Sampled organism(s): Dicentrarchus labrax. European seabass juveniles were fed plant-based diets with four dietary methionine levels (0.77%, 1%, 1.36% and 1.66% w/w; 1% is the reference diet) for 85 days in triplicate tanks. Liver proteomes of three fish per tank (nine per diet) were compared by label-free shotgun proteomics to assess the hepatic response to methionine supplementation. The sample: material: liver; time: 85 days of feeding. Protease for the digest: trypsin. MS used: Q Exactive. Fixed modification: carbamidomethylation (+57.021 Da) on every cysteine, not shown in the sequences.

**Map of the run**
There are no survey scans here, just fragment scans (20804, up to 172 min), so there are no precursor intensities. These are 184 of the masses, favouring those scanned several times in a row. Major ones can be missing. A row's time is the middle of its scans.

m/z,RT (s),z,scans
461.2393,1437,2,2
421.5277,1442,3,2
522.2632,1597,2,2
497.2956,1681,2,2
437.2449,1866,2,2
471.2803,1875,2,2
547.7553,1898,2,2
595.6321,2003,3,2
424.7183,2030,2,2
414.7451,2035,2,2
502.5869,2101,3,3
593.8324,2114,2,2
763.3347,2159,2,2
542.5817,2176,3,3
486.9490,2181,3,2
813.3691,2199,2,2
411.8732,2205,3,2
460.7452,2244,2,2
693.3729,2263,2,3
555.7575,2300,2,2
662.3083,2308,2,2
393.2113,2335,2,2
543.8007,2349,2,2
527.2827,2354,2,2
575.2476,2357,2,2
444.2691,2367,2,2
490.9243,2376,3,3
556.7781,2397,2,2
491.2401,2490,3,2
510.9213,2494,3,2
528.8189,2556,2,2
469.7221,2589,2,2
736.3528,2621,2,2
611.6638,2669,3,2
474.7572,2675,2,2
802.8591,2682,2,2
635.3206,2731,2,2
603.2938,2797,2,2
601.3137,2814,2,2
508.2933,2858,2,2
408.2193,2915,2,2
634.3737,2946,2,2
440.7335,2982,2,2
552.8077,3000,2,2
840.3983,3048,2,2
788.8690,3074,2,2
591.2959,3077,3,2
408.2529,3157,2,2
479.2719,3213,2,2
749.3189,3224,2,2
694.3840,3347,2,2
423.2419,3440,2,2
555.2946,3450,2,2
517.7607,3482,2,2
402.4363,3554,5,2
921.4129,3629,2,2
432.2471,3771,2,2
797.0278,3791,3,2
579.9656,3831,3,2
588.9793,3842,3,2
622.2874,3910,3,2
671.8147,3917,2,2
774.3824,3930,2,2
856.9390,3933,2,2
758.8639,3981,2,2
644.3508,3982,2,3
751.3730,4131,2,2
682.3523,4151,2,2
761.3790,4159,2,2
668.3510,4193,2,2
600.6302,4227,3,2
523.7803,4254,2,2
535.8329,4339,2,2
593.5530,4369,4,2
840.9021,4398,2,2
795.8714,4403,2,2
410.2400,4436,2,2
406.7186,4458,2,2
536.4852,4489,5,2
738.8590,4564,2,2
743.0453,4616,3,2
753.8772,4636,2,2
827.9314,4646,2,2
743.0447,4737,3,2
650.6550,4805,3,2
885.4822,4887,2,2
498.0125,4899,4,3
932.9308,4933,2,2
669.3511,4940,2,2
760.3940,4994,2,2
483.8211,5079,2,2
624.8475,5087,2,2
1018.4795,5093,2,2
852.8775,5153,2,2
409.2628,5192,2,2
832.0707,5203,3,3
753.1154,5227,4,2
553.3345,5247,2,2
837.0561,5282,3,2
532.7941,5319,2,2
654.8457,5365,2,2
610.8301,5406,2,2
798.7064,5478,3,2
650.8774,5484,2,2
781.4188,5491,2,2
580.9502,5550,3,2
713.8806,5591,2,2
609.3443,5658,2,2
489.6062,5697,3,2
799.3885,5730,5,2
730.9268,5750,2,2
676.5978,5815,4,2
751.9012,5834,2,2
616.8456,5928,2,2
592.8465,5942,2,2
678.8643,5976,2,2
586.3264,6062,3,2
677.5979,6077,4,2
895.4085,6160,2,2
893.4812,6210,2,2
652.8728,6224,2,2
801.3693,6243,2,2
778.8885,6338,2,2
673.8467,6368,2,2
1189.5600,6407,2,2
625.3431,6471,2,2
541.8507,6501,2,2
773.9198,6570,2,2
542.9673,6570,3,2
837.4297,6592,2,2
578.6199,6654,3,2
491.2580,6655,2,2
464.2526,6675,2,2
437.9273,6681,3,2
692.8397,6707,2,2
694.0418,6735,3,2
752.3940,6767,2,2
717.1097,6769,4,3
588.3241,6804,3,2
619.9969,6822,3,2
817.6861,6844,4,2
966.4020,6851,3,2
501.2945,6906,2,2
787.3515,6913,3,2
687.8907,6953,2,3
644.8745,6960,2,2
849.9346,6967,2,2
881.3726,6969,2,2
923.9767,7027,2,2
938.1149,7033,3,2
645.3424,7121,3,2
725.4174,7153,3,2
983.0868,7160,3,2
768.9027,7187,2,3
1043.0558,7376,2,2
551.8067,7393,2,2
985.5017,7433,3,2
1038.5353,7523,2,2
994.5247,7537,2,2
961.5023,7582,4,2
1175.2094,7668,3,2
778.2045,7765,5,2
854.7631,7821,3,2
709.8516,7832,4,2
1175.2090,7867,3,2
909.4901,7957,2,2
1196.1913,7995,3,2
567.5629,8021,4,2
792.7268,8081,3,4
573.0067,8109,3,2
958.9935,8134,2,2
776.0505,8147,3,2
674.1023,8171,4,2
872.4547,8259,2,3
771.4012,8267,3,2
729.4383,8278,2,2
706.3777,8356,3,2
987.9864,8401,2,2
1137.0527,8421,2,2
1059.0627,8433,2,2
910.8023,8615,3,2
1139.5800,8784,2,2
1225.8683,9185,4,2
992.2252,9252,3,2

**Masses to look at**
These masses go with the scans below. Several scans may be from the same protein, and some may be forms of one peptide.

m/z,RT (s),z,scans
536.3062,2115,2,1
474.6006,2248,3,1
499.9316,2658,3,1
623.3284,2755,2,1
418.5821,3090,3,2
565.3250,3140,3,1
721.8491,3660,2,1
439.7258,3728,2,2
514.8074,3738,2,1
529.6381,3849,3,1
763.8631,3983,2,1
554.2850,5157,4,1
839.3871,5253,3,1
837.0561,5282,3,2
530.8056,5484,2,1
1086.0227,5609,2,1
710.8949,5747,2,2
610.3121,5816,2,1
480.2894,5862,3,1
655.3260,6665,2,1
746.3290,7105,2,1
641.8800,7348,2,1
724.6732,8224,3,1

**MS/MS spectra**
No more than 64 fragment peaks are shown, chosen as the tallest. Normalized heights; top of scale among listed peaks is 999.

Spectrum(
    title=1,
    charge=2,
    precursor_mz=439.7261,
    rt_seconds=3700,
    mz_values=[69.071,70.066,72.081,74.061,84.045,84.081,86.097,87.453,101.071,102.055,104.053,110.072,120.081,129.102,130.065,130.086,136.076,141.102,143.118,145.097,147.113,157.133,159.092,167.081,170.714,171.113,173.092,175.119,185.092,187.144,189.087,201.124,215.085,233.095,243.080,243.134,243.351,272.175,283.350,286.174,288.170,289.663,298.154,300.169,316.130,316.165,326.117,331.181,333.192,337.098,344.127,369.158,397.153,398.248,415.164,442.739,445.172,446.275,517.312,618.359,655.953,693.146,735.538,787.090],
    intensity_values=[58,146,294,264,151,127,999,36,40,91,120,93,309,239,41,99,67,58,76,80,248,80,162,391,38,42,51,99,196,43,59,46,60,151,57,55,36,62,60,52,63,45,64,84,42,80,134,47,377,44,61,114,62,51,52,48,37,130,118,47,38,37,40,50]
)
Proposed sequence: EMTAIWK - very high, 98%
Peak identities: 74.06 [immonium T] | 84.05 [immonium E-H2O] | 84.08 [immonium K-NH3] | 86.10 [immonium L/I] | 102.06 [a1] | 104.05 [immonium M] | 129.10 [y1-H2O] | 130.09 [y1-NH3] | 147.11 [y1] | 159.09 [immonium W] | 233.10 [a2] | 243.08 [b2-H2O] | 286.17 [int. TAI] | 316.17 [y2-NH3] | 333.19 [y2] | 344.13 [b3-H2O] | 415.16 [b4-H2O] | 446.28 [y3] | 517.31 [y4] | 618.36 [y5]

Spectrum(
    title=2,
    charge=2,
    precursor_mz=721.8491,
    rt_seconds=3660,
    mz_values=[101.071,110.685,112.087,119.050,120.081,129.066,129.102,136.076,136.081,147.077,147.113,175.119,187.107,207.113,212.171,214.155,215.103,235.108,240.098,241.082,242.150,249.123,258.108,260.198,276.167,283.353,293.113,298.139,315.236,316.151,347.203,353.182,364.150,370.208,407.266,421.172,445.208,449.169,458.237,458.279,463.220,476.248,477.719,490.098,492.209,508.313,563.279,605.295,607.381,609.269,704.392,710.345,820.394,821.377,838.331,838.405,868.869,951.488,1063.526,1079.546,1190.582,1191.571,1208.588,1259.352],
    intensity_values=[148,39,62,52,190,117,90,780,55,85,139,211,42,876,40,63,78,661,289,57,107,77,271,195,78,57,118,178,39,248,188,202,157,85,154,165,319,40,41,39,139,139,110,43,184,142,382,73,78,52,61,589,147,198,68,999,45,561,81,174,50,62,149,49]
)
Proposed sequence: AYEQIQFSEATR - very high, 99%
Peak identities: 101.07 [immonium Q] | 112.09 [immonium R-NH3] | 120.08 [immonium F] | 136.08 [immonium Y] | 175.12 [y1] | 207.11 [a2] | 214.16 [int. QI-CO] | 235.11 [b2] | 240.10 [int. EQ-H2O] | 242.15 [int. QI] | 258.11 [int. EQ] | 276.17 [y2] | 293.11 [int. YE] | 347.20 [y3] | 364.15 [b3] | 370.21 [int. QIQ] | 421.17 [int. YEQ] | 458.24 [y4-H2O] | 476.25 [y4] | 492.21 [b4] | 563.28 [y5] | 605.30 [b5] | 710.35 [y6] | 820.39 [y7-H2O] | 821.38 [y7-NH3] | 838.41 [y7] | 951.49 [y8] | 1079.55 [y9] | 1190.58 [y10-H2O] | 1191.57 [y10-NH3] | 1208.59 [y10]

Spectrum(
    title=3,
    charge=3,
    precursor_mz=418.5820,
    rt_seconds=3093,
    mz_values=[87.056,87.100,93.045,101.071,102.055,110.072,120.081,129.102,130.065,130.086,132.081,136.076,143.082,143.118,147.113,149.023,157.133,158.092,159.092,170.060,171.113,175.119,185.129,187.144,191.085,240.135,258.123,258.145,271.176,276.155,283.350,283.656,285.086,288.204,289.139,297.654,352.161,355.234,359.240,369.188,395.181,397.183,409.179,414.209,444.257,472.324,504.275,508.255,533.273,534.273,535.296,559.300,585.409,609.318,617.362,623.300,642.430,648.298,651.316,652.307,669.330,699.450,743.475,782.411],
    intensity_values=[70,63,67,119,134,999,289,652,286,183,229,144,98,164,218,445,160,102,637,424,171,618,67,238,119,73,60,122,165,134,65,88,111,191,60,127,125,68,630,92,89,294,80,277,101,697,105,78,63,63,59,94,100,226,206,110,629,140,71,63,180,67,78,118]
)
Proposed sequence: KGNNPTGLLALR - very high, 99%
Peak identities: 87.06 [immonium N] | 158.09 [y1-NH3] | 175.12 [y1] | 271.18 [y2-NH3] | 288.20 [y2] | 297.65 [b6-H2O(2+)] | 355.23 [int. GLLA] | 359.24 [y3] | 397.18 [b4-NH3] | 414.21 [b4] | 472.32 [y4] | 585.41 [y5] | 642.43 [y6] | 651.32 [b7-H2O] | 652.31 [b7-NH3] | 669.33 [b7] | 743.48 [y7] | 782.41 [b8]

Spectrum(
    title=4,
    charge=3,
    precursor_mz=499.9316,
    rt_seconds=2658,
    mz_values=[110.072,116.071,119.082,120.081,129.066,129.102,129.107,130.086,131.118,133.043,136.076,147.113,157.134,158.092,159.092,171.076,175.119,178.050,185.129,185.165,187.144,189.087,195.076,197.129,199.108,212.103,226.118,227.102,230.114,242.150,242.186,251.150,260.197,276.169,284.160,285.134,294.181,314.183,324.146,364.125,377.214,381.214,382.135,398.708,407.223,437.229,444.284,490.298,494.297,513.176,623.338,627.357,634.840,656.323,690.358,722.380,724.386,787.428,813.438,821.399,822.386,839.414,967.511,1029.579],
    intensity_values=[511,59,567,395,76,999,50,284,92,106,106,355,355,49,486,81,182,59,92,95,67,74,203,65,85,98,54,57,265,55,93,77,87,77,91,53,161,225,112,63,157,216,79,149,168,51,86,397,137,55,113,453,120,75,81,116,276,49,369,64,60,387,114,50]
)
Proposed sequence: TQSTIKN(deam)TELSFK - very high, 99%
Peak identities: 120.08 [immonium F] | 129.10 [y1-H2O] | 130.09 [y1-NH3] | 147.11 [y1] | 212.10 [b2-H2O] | 230.11 [b2] | 276.17 [y2-H2O] | 294.18 [y2] | 381.21 [y3] | 494.30 [y4] | 623.34 [y5] | 634.84 [y11(2+)] | 690.36 [y12-NH3(2+)] | 724.39 [y6] | 821.40 [y7-H2O] | 822.39 [y7-NH3] | 839.41 [y7] | 967.51 [y8]

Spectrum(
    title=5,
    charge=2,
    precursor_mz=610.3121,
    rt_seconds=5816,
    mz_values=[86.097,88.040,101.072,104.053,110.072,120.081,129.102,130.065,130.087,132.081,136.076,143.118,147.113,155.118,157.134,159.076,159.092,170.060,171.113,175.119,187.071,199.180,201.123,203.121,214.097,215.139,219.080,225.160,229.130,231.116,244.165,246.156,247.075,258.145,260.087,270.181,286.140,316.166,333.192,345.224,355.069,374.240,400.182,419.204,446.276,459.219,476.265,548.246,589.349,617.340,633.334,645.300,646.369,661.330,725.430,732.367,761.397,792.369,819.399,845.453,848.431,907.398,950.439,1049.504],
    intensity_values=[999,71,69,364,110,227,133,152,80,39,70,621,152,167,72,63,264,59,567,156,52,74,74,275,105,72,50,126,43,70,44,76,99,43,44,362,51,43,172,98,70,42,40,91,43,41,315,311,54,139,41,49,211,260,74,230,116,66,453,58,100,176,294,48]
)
Proposed sequence: no reliable match

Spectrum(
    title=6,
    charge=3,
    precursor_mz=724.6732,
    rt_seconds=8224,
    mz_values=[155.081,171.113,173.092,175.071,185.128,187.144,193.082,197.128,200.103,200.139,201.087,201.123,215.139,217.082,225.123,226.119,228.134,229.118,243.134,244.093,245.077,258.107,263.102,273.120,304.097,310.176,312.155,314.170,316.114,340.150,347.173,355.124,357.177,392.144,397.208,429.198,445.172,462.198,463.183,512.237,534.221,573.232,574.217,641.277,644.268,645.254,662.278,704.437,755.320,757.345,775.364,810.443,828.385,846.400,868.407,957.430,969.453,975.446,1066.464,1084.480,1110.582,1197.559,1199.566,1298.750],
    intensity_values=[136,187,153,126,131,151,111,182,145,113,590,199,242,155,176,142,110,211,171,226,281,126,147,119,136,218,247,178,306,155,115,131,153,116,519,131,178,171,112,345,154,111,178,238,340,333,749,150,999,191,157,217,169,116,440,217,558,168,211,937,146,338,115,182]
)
Proposed sequence: QAFDEAIAELDTLNEDSYK - very high, 99%
Peak identities: 173.09 [int. EA-CO] | 185.13 [int. AI] | 187.14 [int. TL-CO] | 197.13 [int. TL-H2O] | 200.10 [b2] | 200.14 [int. LN-CO] | 201.09 [int. EA] | 201.12 [int. LD-CO] | 215.14 [int. TL] | 217.08 [int. DT] | 225.12 [int. EL-H2O] | 228.13 [int. LN] | 229.12 [int. LD] | 243.13 [int. EL] | 244.09 [int. NE] | 245.08 [int. DE] | 263.10 [int. FD] | 310.18 [y2] | 314.17 [int. EAI] | 316.11 [int. DEA] | 347.17 [b3] | 357.18 [int. LNE] | 392.14 [int. FDE] | 397.21 [y3] | 429.20 [int. DEAI] | 445.17 [b4-NH3] | 462.20 [b4] | 463.18 [int. AFDE] | 512.24 [y4] | 573.23 [b5-H2O] | 574.22 [b5-NH3] | 641.28 [y5] | 644.27 [b6-H2O] | 645.25 [b6-NH3] | 662.28 [b6] | 755.32 [y6] | 757.35 [b7-H2O] | 775.36 [b7] | 828.39 [b8-H2O] | 846.40 [b8] | 868.41 [y7] | 957.43 [b9-H2O] | 969.45 [y8] | 975.45 [b9] | 1066.46 [y9-H2O] | 1084.48 [y9] | 1197.56 [y10]

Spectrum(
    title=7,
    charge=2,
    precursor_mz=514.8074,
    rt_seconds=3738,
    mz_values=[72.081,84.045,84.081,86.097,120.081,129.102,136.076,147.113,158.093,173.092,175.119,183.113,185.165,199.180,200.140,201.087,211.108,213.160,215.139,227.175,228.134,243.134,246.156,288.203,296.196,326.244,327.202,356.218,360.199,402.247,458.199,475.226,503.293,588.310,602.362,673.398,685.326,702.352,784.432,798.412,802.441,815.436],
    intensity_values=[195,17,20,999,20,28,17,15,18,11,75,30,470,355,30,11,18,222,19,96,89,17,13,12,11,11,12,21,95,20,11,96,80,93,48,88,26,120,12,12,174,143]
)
Proposed sequence: LIEAVTNLR - very high, 99%
Peak identities: 72.08 [immonium V] | 84.05 [immonium E-H2O] | 86.10 [immonium L/I] | 158.09 [y1-NH3] | 173.09 [int. EA-CO] | 175.12 [y1] | 199.18 [a2] | 200.14 [int. NL-CO] | 201.09 [int. EA] | 215.14 [int. IE-CO] | 227.18 [b2] | 228.13 [int. NL] | 243.13 [int. IE] | 288.20 [y2] | 356.22 [b3] | 402.25 [y3] | 503.29 [y4] | 602.36 [y5] | 673.40 [y6] | 784.43 [y7-H2O] | 802.44 [y7]

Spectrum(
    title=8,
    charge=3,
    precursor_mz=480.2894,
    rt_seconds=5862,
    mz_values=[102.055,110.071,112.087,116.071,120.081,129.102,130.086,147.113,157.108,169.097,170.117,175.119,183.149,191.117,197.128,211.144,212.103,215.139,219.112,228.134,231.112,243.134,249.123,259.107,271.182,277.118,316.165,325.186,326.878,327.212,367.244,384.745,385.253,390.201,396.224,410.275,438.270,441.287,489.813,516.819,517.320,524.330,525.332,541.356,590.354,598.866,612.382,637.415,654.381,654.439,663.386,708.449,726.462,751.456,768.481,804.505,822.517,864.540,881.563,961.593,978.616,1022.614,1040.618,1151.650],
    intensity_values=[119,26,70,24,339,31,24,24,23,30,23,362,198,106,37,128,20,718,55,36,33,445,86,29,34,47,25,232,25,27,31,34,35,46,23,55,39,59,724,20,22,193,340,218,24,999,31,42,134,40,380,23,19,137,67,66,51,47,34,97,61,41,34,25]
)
Proposed sequence: IEFAPLNIPLRR - very high, 99%
Peak identities: 102.06 [immonium E] | 112.09 [immonium R-NH3] | 120.08 [immonium F] | 157.11 [y1-H2O] | 169.10 [int. AP] | 175.12 [y1] | 183.15 [int. PL-CO] | 191.12 [int. FA-CO] | 211.14 [int. PL] | 215.14 [a2] | 219.11 [int. FA] | 228.13 [int. LN] | 243.13 [b2] | 249.12 [int. EF-CO] | 259.11 [int. EF-H2O] | 271.18 [y4(2+)] | 277.12 [int. EF] | 316.17 [int. FAP] | 325.19 [int. PLN] | 367.24 [int. PLR] | 384.75 [y6(2+)] | 390.20 [b3] | 396.22 [int. APLN] | 438.27 [int. PLNI] | 441.29 [y7(2+)] | 489.81 [y8(2+)] | 516.82 [y9-NH3(2+)] | 517.32 [y9-NH3(2+)+i] | 524.33 [y4-NH3] | 525.33 [y9(2+)] | 541.36 [y4] | 590.35 [y10-NH3(2+)] | 598.87 [y10(2+)] | 637.42 [y5-NH3] | 654.38 [y11-H2O(2+)] | 654.44 [y5] | 663.39 [y11(2+)] | 751.46 [y6-NH3] | 768.48 [y6] | 864.54 [y7-NH3] | 881.56 [y7] | 961.59 [y8-NH3] | 978.62 [y8]

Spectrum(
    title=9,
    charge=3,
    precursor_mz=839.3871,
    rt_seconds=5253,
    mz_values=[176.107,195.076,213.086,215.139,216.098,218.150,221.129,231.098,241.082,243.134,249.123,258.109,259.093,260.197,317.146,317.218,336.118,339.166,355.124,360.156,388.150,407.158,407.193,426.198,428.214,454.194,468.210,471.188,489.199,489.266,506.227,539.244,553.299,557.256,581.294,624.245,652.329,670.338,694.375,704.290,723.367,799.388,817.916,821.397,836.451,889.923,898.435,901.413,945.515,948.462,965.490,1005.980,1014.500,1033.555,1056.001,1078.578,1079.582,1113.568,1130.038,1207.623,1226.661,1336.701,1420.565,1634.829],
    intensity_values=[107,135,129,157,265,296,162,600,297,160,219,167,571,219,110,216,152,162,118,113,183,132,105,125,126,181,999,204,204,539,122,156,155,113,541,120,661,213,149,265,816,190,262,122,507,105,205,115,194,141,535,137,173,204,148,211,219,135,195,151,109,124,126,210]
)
Proposed sequence: EEFTNTCPSDKEIEIAYGDVAK - very high, 99%
Peak identities: 215.14 [int. EI-CO] | 216.10 [int. TN] | 218.15 [y2] | 221.13 [int. FT-CO] | 231.10 [a2] | 241.08 [b2-H2O] | 243.13 [int. EI] | 249.12 [int. FT] | 259.09 [b2] | 317.15 [int. TNT] | 317.22 [y3] | 336.12 [int. YGD] | 388.15 [b3-H2O] | 407.16 [int. AYGD] | 428.21 [int. PSDK] | 489.20 [b4-H2O] | 489.27 [y5] | 557.26 [int. PSDKE] | 652.33 [y6] | 670.34 [int. PSDKEI] | 704.29 [b6-H2O] | 723.37 [y7] | 817.92 [y15(2+)] | 836.45 [y8] | 948.46 [y17(2+)] | 965.49 [y9] | 1056.00 [y19(2+)] | 1078.58 [y10] | 1079.58 [y10+i] | 1207.62 [y11] | 1420.57 [b12-H2O] | 1634.83 [y15]

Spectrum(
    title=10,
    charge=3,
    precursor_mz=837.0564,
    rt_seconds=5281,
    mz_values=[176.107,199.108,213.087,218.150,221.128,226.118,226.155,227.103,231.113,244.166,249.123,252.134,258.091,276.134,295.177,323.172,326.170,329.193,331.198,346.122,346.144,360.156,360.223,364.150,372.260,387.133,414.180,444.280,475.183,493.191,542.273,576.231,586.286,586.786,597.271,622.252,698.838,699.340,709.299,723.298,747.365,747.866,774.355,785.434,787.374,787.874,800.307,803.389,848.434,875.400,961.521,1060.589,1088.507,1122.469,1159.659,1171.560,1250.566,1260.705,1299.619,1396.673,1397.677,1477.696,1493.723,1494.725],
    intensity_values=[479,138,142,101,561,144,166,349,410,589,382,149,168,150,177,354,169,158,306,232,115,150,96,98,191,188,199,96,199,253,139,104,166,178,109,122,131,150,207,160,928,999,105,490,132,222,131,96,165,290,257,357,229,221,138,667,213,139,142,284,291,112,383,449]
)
Proposed sequence: unassigned
A peptide near this m/z would explain some peaks: MGPETVVLTSTDLPSK [z=2] - 331.20 [y3] | 444.28 [y4] | 848.43 [y8] | 961.52 [y9] | 1060.59 [y10] | 1159.66 [y11] | 1260.71 [y12]

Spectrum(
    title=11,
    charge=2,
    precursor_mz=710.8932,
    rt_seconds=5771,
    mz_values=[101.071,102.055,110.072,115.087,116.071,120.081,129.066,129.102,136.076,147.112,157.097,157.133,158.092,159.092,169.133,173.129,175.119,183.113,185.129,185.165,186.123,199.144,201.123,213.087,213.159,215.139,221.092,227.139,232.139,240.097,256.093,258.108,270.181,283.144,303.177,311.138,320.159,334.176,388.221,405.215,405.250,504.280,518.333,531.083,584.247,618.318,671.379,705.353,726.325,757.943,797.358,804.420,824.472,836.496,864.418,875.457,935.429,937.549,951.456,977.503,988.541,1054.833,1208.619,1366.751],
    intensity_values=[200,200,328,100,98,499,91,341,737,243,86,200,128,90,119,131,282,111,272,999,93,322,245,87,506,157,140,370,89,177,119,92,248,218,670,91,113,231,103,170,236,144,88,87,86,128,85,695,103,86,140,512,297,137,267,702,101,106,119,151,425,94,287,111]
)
Proposed sequence: LVGYLAVSLSDQR - very high, 99%
Peak identities: 101.07 [immonium Q] | 129.10 [int. VG-CO] | 136.08 [immonium Y] | 157.10 [int. VG] | 157.13 [int. LA-CO] | 158.09 [y1-NH3] | 173.13 [int. SL-CO] | 175.12 [y1] | 183.11 [int. SL-H2O] | 185.13 [int. LA] | 185.17 [a2] | 201.12 [int. SL] | 213.16 [b2] | 221.09 [int. GY] | 270.18 [b3] | 303.18 [y2] | 320.16 [int. VGY] | 334.18 [int. GYL] | 405.22 [int. GYLA] | 618.32 [y5] | 705.35 [y6] | 804.42 [y7] | 875.46 [y8] | 988.54 [y9] | 1208.62 [y11]

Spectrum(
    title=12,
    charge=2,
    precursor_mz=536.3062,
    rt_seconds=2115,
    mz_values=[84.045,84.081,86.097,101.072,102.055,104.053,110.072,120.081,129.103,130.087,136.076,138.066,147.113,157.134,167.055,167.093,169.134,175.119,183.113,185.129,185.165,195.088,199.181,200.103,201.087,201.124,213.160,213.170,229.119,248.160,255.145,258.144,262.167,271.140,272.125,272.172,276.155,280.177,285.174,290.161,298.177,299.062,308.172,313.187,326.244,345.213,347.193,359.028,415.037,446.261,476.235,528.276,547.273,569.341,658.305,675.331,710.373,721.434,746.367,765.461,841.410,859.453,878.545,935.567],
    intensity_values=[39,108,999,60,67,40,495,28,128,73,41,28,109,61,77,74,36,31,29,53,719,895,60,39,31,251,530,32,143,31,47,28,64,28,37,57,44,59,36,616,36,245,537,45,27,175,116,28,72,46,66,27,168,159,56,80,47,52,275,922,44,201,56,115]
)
Proposed sequence: VLIAQAEAEK - very high, 99%
Peak identities: 84.05 [immonium E-H2O] | 84.08 [immonium K-NH3] | 86.10 [immonium L/I] | 101.07 [immonium Q] | 102.06 [immonium E] | 129.10 [y1-H2O] | 130.09 [y1-NH3] | 147.11 [y1] | 185.17 [a2] | 213.16 [b2] | 258.14 [y2-H2O] | 271.14 [int. AQA] | 272.13 [int. AEA] | 276.16 [y2] | 313.19 [int. IAQ] | 326.24 [b3] | 347.19 [y3] | 476.24 [y4] | 547.27 [y5] | 658.31 [y6-NH3] | 675.33 [y6] | 746.37 [y7] | 859.45 [y8]
Likely co-fragmented peptide: HGIPVPVTPR [z=2] - 175.12 [y1] | 195.09 [b2] | 272.17 [y2] | 308.17 [b3] | 569.34 [y5] | 765.46 [y7] | 878.55 [y8] | 935.57 [y9]

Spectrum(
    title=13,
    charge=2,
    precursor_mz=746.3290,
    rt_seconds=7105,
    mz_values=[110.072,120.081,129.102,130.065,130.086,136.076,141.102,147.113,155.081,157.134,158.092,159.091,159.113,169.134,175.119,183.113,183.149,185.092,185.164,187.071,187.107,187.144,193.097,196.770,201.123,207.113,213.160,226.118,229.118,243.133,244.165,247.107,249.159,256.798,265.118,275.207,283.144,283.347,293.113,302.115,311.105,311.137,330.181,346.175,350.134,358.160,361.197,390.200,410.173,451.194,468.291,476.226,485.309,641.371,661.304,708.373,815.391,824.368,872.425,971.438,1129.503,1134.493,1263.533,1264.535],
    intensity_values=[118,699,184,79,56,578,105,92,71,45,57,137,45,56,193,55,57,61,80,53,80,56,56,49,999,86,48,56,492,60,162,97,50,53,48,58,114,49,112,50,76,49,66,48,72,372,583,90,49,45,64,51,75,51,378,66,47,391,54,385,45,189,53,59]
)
Proposed sequence: DLEYFYGQDWR - very high, 99%
Peak identities: 120.08 [immonium F] | 136.08 [immonium Y] | 158.09 [y1-NH3] | 159.09 [immonium W] | 175.12 [y1] | 201.12 [a2] | 229.12 [b2] | 243.13 [int. LE] | 265.12 [int. EY-CO] | 283.14 [int. YF-CO] | 293.11 [int. EY] | 302.12 [int. DW] | 311.14 [int. YF] | 358.16 [b3] | 361.20 [y2] | 476.23 [y3] | 661.30 [y5] | 824.37 [y6] | 971.44 [y7] | 1134.49 [y8] | 1263.53 [y9] | 1264.54 [y9+i]

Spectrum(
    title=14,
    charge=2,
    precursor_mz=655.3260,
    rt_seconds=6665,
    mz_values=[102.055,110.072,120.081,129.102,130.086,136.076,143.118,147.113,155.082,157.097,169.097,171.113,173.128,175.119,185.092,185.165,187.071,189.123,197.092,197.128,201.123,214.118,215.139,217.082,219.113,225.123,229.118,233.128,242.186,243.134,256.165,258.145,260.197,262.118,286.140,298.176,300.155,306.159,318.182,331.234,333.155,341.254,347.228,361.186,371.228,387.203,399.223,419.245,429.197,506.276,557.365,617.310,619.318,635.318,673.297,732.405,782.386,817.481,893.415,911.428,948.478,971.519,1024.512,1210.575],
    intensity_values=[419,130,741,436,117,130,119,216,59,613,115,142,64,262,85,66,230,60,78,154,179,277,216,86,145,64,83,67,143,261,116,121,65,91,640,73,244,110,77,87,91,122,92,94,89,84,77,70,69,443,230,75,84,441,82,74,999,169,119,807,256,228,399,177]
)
Proposed sequence: VGELEFESLMR - very high, 99%
Peak identities: 102.06 [immonium E] | 120.08 [immonium F] | 129.10 [a2] | 157.10 [b2] | 173.13 [int. SL-CO] | 175.12 [y1] | 187.07 [int. GE] | 201.12 [int. SL] | 215.14 [int. EL-CO] | 217.08 [int. ES] | 225.12 [int. EL-H2O] | 243.13 [int. EL] | 258.15 [a3] | 286.14 [b3] | 300.16 [int. GEL] | 306.16 [y2] | 371.23 [a4] | 399.22 [b4] | 419.25 [y3] | 429.20 [int. GELE] | 506.28 [y4] | 617.31 [y5-H2O] | 635.32 [y5] | 782.39 [y6] | 893.42 [y7-H2O] | 911.43 [y7] | 1024.51 [y8] | 1210.58 [y10]

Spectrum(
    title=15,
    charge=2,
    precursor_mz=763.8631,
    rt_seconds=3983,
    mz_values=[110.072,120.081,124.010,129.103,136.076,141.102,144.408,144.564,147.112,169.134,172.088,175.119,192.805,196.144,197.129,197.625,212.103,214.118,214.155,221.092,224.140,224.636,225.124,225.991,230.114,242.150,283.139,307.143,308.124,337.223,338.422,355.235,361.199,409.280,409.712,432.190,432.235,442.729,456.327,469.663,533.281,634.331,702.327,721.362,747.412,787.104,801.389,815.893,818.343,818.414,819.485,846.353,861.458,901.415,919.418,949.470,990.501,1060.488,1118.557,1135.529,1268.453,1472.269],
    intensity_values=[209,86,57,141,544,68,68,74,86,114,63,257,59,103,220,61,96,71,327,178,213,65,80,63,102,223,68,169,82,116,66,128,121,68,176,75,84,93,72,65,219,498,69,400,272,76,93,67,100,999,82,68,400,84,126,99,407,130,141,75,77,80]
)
Proposed sequence: YGSTQENLTTAWR - very high, 99%
Peak identities: 136.08 [immonium Y] | 175.12 [y1] | 221.09 [b2] | 308.12 [b3] | 361.20 [y2] | 432.24 [y3] | 533.28 [y4] | 634.33 [y5] | 747.41 [y6] | 861.46 [y7] | 990.50 [y8] | 1118.56 [y9]

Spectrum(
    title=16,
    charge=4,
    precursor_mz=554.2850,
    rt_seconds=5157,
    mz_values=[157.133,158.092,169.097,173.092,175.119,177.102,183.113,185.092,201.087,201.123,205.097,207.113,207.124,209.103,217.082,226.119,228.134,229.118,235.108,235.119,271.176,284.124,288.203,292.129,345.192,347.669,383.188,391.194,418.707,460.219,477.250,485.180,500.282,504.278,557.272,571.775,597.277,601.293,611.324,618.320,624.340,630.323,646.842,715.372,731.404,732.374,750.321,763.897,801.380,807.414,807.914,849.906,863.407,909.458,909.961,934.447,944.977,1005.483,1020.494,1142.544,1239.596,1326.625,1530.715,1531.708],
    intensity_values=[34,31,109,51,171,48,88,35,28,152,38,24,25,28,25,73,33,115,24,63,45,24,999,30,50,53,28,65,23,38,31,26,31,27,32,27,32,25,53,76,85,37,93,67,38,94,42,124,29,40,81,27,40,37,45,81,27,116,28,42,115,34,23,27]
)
Proposed sequence: IDPAGFSPHAAIYSMRPDIR - very high, 99%
Peak identities: 158.09 [y1-NH3] | 169.10 [int. PA] | 175.12 [y1] | 177.10 [int. GF-CO] | 185.09 [int. SP] | 201.12 [a2] | 205.10 [int. GF] | 207.11 [int. FS-CO] | 207.12 [int. PH-CO] | 209.10 [int. HA] | 226.12 [int. PAG] | 229.12 [b2] | 235.11 [int. FS] | 235.12 [int. PH] | 271.18 [y2-NH3] | 284.12 [int. DPA] | 288.20 [y2] | 292.13 [int. GFS] | 460.22 [int. PAGFS] | 477.25 [y12(3+)] | 500.28 [y4] | 557.27 [int. PAGFSP] | 601.29 [b6] | 611.32 [y10(2+)] | 630.32 [y17(3+)] | 646.84 [y11(2+)] | 715.37 [y12(2+)] | 763.90 [y13(2+)] | 807.41 [y14(2+)] | 909.46 [y16(2+)] | 909.96 [y16(2+)+i] | 944.98 [y17(2+)]

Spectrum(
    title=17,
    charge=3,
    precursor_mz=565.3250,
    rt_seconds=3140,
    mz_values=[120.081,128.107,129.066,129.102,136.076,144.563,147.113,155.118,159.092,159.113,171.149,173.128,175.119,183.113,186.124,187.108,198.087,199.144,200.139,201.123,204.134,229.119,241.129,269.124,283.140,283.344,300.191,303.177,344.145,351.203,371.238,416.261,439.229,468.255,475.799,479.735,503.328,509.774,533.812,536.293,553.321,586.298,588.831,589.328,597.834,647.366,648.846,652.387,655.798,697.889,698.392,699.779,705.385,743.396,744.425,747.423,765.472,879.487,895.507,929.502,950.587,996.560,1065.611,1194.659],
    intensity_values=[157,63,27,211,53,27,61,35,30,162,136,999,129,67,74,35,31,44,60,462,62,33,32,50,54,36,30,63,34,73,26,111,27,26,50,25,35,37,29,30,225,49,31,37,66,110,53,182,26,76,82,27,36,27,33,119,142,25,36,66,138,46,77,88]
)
Proposed sequence: SIVTVEDGKLVHIQR - very high, 99%
Peak identities: 173.13 [a2] | 175.12 [y1] | 183.11 [b2-H2O] | 186.12 [int. GK] | 201.12 [b2] | 229.12 [int. VE] | 300.19 [b3] | 303.18 [y2] | 344.15 [int. VED] | 416.26 [y3] | 475.80 [y8(2+)] | 536.29 [y4-NH3] | 553.32 [y4] | 588.83 [y10-H2O(2+)] | 589.33 [y10-H2O(2+)+i] | 597.83 [y10(2+)] | 647.37 [y11(2+)] | 652.39 [y5] | 697.89 [y12(2+)] | 698.39 [y12(2+)+i] | 747.42 [y13(2+)] | 765.47 [y6] | 950.59 [y8] | 1065.61 [y9] | 1194.66 [y10]

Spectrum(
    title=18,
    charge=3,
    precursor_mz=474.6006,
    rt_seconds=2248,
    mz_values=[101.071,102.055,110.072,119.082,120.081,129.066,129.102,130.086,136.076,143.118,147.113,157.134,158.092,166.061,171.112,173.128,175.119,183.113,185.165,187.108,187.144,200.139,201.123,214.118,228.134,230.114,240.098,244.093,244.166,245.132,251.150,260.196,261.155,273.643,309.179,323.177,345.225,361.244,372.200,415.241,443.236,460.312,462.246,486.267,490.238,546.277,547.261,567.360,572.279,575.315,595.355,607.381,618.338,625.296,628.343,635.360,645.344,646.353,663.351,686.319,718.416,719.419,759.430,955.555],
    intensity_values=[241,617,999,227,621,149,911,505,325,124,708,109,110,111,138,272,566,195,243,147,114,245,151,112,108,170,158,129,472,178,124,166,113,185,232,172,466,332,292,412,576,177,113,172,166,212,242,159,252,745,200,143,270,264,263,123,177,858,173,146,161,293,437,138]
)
Proposed sequence: QQLHGVLATEAVR - high, 90%
Peak identities: 101.07 [a1] | 102.06 [immonium E] | 110.07 [immonium H] | 158.09 [y1-NH3] | 175.12 [y1] | 240.10 [b2-NH3] | 245.13 [b4-H2O(2+)] | 273.64 [b5-H2O(2+)] | 323.18 [b6-H2O(2+)] | 345.23 [y3] | 415.24 [b8-H2O(2+)] | 490.24 [b4-NH3] | 546.28 [b5-H2O] | 547.26 [b5-NH3] | 575.32 [y5] | 628.34 [y6-H2O] | 635.36 [a6] | 645.34 [b6-H2O] | 646.35 [y6] | 663.35 [b6] | 759.43 [y7]

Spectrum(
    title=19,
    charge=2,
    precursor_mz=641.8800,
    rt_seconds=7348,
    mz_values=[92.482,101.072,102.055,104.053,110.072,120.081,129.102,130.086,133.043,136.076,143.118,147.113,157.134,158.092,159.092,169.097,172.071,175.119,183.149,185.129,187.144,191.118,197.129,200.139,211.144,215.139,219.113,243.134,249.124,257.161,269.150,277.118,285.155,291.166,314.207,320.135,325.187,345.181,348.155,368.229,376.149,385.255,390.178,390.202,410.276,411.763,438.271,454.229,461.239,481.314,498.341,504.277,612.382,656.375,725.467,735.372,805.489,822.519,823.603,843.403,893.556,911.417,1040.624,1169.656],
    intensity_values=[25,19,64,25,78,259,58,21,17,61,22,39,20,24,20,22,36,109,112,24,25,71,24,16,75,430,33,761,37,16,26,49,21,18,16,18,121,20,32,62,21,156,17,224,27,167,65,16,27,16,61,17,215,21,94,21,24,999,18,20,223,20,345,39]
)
Compared with scan 8, this peptide measures about 156.10 Da lighter. The peaks in common include that scan's b2, b3 and y1. Moved by the same mass: that scan's y4 to 385.26 (y3 here), y5 to 498.34 (y4 here), y6 to 612.38 (y5 here), y7 to 725.47 (y6 here), y8 to 822.52 (y7 here).
Proposed sequence: IEFAPLNIPLR - very high, 99%
Peak identities: 102.06 [immonium E] | 120.08 [immonium F] | 158.09 [y1-NH3] | 169.10 [int. AP] | 175.12 [y1] | 183.15 [int. PL-CO] | 191.12 [int. FA-CO] | 211.14 [int. PL] | 215.14 [a2] | 219.11 [int. FA] | 243.13 [b2] | 249.12 [int. EF-CO] | 277.12 [int. EF] | 325.19 [int. PLN] | 348.16 [int. EFA] | 368.23 [y3-NH3] | 385.26 [y3] | 390.20 [b3] | 411.76 [y7(2+)] | 438.27 [int. PLNI] | 461.24 [b4] | 481.31 [y4-NH3] | 498.34 [y4] | 612.38 [y5] | 725.47 [y6] | 805.49 [y7-NH3] | 822.52 [y7] | 893.56 [y8] | 1040.62 [y9] | 1169.66 [y10]

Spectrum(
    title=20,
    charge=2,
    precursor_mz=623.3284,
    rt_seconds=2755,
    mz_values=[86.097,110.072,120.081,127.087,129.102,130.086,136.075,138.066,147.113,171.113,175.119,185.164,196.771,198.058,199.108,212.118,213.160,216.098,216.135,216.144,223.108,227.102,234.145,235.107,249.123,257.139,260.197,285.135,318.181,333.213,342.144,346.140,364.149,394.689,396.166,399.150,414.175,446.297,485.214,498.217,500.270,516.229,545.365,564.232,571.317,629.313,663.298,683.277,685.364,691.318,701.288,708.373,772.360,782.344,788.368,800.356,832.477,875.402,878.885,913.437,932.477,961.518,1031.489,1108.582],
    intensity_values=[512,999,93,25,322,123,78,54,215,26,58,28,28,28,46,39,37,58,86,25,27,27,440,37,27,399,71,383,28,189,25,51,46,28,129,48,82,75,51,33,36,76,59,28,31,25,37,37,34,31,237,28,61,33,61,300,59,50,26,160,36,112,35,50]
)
Proposed sequence: HFEATDVIVSK - very high, 99%
Peak identities: 86.10 [immonium L/I] | 110.07 [immonium H] | 120.08 [immonium F] | 129.10 [y1-H2O] | 130.09 [y1-NH3] | 147.11 [y1] | 185.16 [int. VI-CO] | 213.16 [int. VI] | 216.14 [y2-H2O] | 234.15 [y2] | 257.14 [a2] | 285.14 [b2] | 333.21 [y3] | 342.14 [b6-H2O(2+)] | 396.17 [b3-H2O] | 414.18 [b3] | 446.30 [y4] | 485.21 [b4] | 545.37 [y5] | 683.28 [b6-H2O] | 701.29 [b6] | 772.36 [a7] | 782.34 [b7-H2O] | 800.36 [b7] | 832.48 [y8] | 913.44 [b8] | 961.52 [y9] | 1108.58 [y10]

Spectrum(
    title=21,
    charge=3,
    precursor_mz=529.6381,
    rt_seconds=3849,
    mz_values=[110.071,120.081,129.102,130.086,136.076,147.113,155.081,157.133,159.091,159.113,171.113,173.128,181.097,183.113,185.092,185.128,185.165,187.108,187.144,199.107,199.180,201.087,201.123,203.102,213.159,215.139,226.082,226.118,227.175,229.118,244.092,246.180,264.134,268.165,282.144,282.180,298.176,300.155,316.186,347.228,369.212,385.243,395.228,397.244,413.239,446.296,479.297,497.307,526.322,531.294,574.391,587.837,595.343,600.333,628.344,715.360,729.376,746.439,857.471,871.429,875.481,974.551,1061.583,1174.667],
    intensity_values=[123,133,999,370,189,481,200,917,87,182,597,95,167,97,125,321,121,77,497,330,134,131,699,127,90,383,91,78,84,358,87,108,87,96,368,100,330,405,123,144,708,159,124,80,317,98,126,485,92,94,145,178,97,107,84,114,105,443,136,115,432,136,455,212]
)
Proposed sequence: PTTIISVEGDKVTVK - very high, 99%
Peak identities: 129.10 [y1-H2O] | 130.09 [y1-NH3] | 147.11 [y1] | 159.11 [int. SV-CO] | 171.11 [a2] | 173.13 [int. IS-CO] | 181.10 [b2-H2O] | 183.11 [int. IS-H2O] | 185.09 [int. TT-H2O] | 187.11 [int. SV] | 199.11 [b2] | 199.18 [int. II-CO] | 201.12 [int. IS] | 203.10 [int. TT] | 215.14 [y4-NH3(2+)] | 227.18 [int. II] | 229.12 [int. VE] | 246.18 [y2] | 282.14 [b3-H2O] | 298.18 [int. TTI-H2O] | 300.16 [b3] | 316.19 [int. TTI] | 347.23 [y3] | 385.24 [a4] | 395.23 [b4-H2O] | 413.24 [b4] | 446.30 [y4] | 526.32 [b5] | 531.29 [y10(2+)] | 574.39 [y5] | 587.84 [y11(2+)] | 595.34 [b6-H2O] | 746.44 [y7] | 857.47 [y8-H2O] | 875.48 [y8] | 974.55 [y9] | 1061.58 [y10] | 1174.67 [y11]

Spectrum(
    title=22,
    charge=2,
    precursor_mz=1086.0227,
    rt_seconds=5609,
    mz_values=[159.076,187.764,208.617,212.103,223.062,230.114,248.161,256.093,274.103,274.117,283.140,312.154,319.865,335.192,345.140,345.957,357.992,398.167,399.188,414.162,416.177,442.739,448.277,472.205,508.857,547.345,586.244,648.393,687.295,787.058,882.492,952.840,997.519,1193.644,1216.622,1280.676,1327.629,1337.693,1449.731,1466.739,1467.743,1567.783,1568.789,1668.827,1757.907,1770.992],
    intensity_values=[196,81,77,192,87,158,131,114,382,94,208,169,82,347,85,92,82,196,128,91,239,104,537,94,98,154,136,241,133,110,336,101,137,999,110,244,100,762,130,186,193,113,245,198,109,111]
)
Proposed sequence: AASADSTTEGSPVDSFTVLSTK - very high, 99%
Peak identities: 159.08 [int. AS] | 212.10 [b3-H2O] | 230.11 [b3] | 248.16 [y2] | 256.09 [int. SAD-H2O] | 274.10 [int. SAD] | 283.14 [b4-H2O] | 312.15 [int. PVD] | 335.19 [y3] | 345.14 [int. ASAD] | 398.17 [b5-H2O] | 399.19 [int. SPVD] | 416.18 [b5] | 448.28 [y4] | 547.35 [y5] | 586.24 [b7-H2O] | 648.39 [y6] | 687.30 [b8-H2O] | 882.49 [y8] | 997.52 [y9] | 1193.64 [y11] | 1280.68 [y12] | 1337.69 [y13] | 1466.74 [y14] | 1467.74 [y14+i] | 1567.78 [y15] | 1668.83 [y16]

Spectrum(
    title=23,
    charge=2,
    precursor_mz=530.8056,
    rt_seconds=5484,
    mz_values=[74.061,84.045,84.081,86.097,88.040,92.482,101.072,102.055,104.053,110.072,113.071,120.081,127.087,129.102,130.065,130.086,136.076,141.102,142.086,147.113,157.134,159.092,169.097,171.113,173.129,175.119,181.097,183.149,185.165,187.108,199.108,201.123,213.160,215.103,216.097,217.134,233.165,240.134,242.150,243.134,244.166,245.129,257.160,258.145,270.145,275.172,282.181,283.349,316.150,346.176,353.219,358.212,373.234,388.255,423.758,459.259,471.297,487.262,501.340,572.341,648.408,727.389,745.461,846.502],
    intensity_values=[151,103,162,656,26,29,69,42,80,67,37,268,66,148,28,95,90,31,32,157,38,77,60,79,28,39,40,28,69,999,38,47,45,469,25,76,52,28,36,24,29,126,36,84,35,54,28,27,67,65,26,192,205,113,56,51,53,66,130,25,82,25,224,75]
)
Proposed sequence: DVTPFILQK - very high, 99%
Peak identities: 74.06 [immonium T] | 84.05 [immonium Q-NH3] | 84.08 [immonium K-NH3] | 86.10 [immonium L/I] | 88.04 [a1] | 101.07 [immonium Q] | 120.08 [immonium F] | 129.10 [y1-H2O] | 130.09 [y1-NH3] | 147.11 [y1] | 171.11 [int. TP-CO] | 173.13 [int. VT-CO] | 181.10 [int. TP-H2O] | 187.11 [a2] | 199.11 [int. TP] | 201.12 [int. VT] | 215.10 [b2] | 217.13 [int. PF-CO] | 242.15 [int. LQ] | 245.13 [int. PF] | 257.16 [y2-H2O] | 258.15 [y2-NH3] | 275.17 [y2] | 316.15 [b3] | 346.18 [int. TPF] | 358.21 [int. PFI] | 373.23 [y6(2+)] | 388.26 [y3] | 423.76 [y7(2+)] | 459.26 [int. TPFI] | 471.30 [int. PFIL] | 501.34 [y4] | 648.41 [y5] | 745.46 [y6] | 846.50 [y7]

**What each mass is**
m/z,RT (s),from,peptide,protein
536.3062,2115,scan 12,VLIAQAEAEK,a variant or close relative of Flotillin (A0A8P4KI06)
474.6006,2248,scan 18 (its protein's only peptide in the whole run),QQLHGVLATEAVR,slc25a51b (rests on one peptide)
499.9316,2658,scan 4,TQSTIKN(deam)TELSFK,Cellular retinoic acid-binding protein 1 (A0A8C4EBW9)
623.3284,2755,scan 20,HFEATDVIVSK,eif5b
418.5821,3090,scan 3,KGNNPTGLLALR,Adducin 3 (A0A8P4GEP0)
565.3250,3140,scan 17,SIVTVEDGKLVHIQR,Cellular retinoic acid-binding protein 1 (A0A8C4EBW9)
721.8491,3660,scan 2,AYEQIQFSEATR,psmd8
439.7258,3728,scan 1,EMTAIWK,clic4
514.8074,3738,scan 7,LIEAVTNLR,B box-type domain-containing protein (A0A8P4G6T4)
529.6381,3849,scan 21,PTTIISVEGDKVTVK,Cellular retinoic acid-binding protein 1 (A0A8C4EBW9)
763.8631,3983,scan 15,YGSTQENLTTAWR,naglu
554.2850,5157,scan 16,IDPAGFSPHAAIYSMRPDIR,Adducin 3 (A0A8P4GEP0)
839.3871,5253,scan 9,EEFTNTCPSDKEIEIAYGDVAK,clic4
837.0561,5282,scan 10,unknown,-
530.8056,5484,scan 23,DVTPFILQK,Zgc:136858 (A0A8P4K9H6)
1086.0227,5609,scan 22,AASADSTTEGSPVDSFTVLSTK,MacroH2A.1 histone (A0A8C4ESS2)
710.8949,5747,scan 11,LVGYLAVSLSDQR,S100 calcium binding protein U (A0A8C4GSZ8)
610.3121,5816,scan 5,unknown,-
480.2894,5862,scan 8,IEFAPLNIPLRR,mogat3a
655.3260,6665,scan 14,VGELEFESLMR,Adducin 3 (A0A8P4GEP0)
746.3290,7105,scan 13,DLEYFYGQDWR,Heme oxygenase (A1YVV0)
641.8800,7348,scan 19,IEFAPLNIPLR,mogat3a
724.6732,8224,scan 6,QAFDEAIAELDTLNEDSYK,ywhaba

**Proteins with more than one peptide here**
- Scans 1 and 9: 2 peptides of Chloride intracellular channel protein (clic4, A0A8C4DGH1). These scans cover residues 212-218 and 227-248 of its 252 residues.
- Scans 3, 14 and 16: 3 peptides of Adducin 3 (A0A8P4GEP0). These scans cover residues 81-92, 208-227 and 359-369 of its 682 residues.
- Scans 4, 17 and 21: 3 peptides of Cellular retinoic acid-binding protein 1 (A0A8C4EBW9). These scans cover residues 97-124 and 141-155 of its 191 residues.
- Scans 8 and 19: 2 peptides of Acyltransferase (mogat3a, A0A8P4KJZ7). These scans cover residues 3-14 of its 335 residues.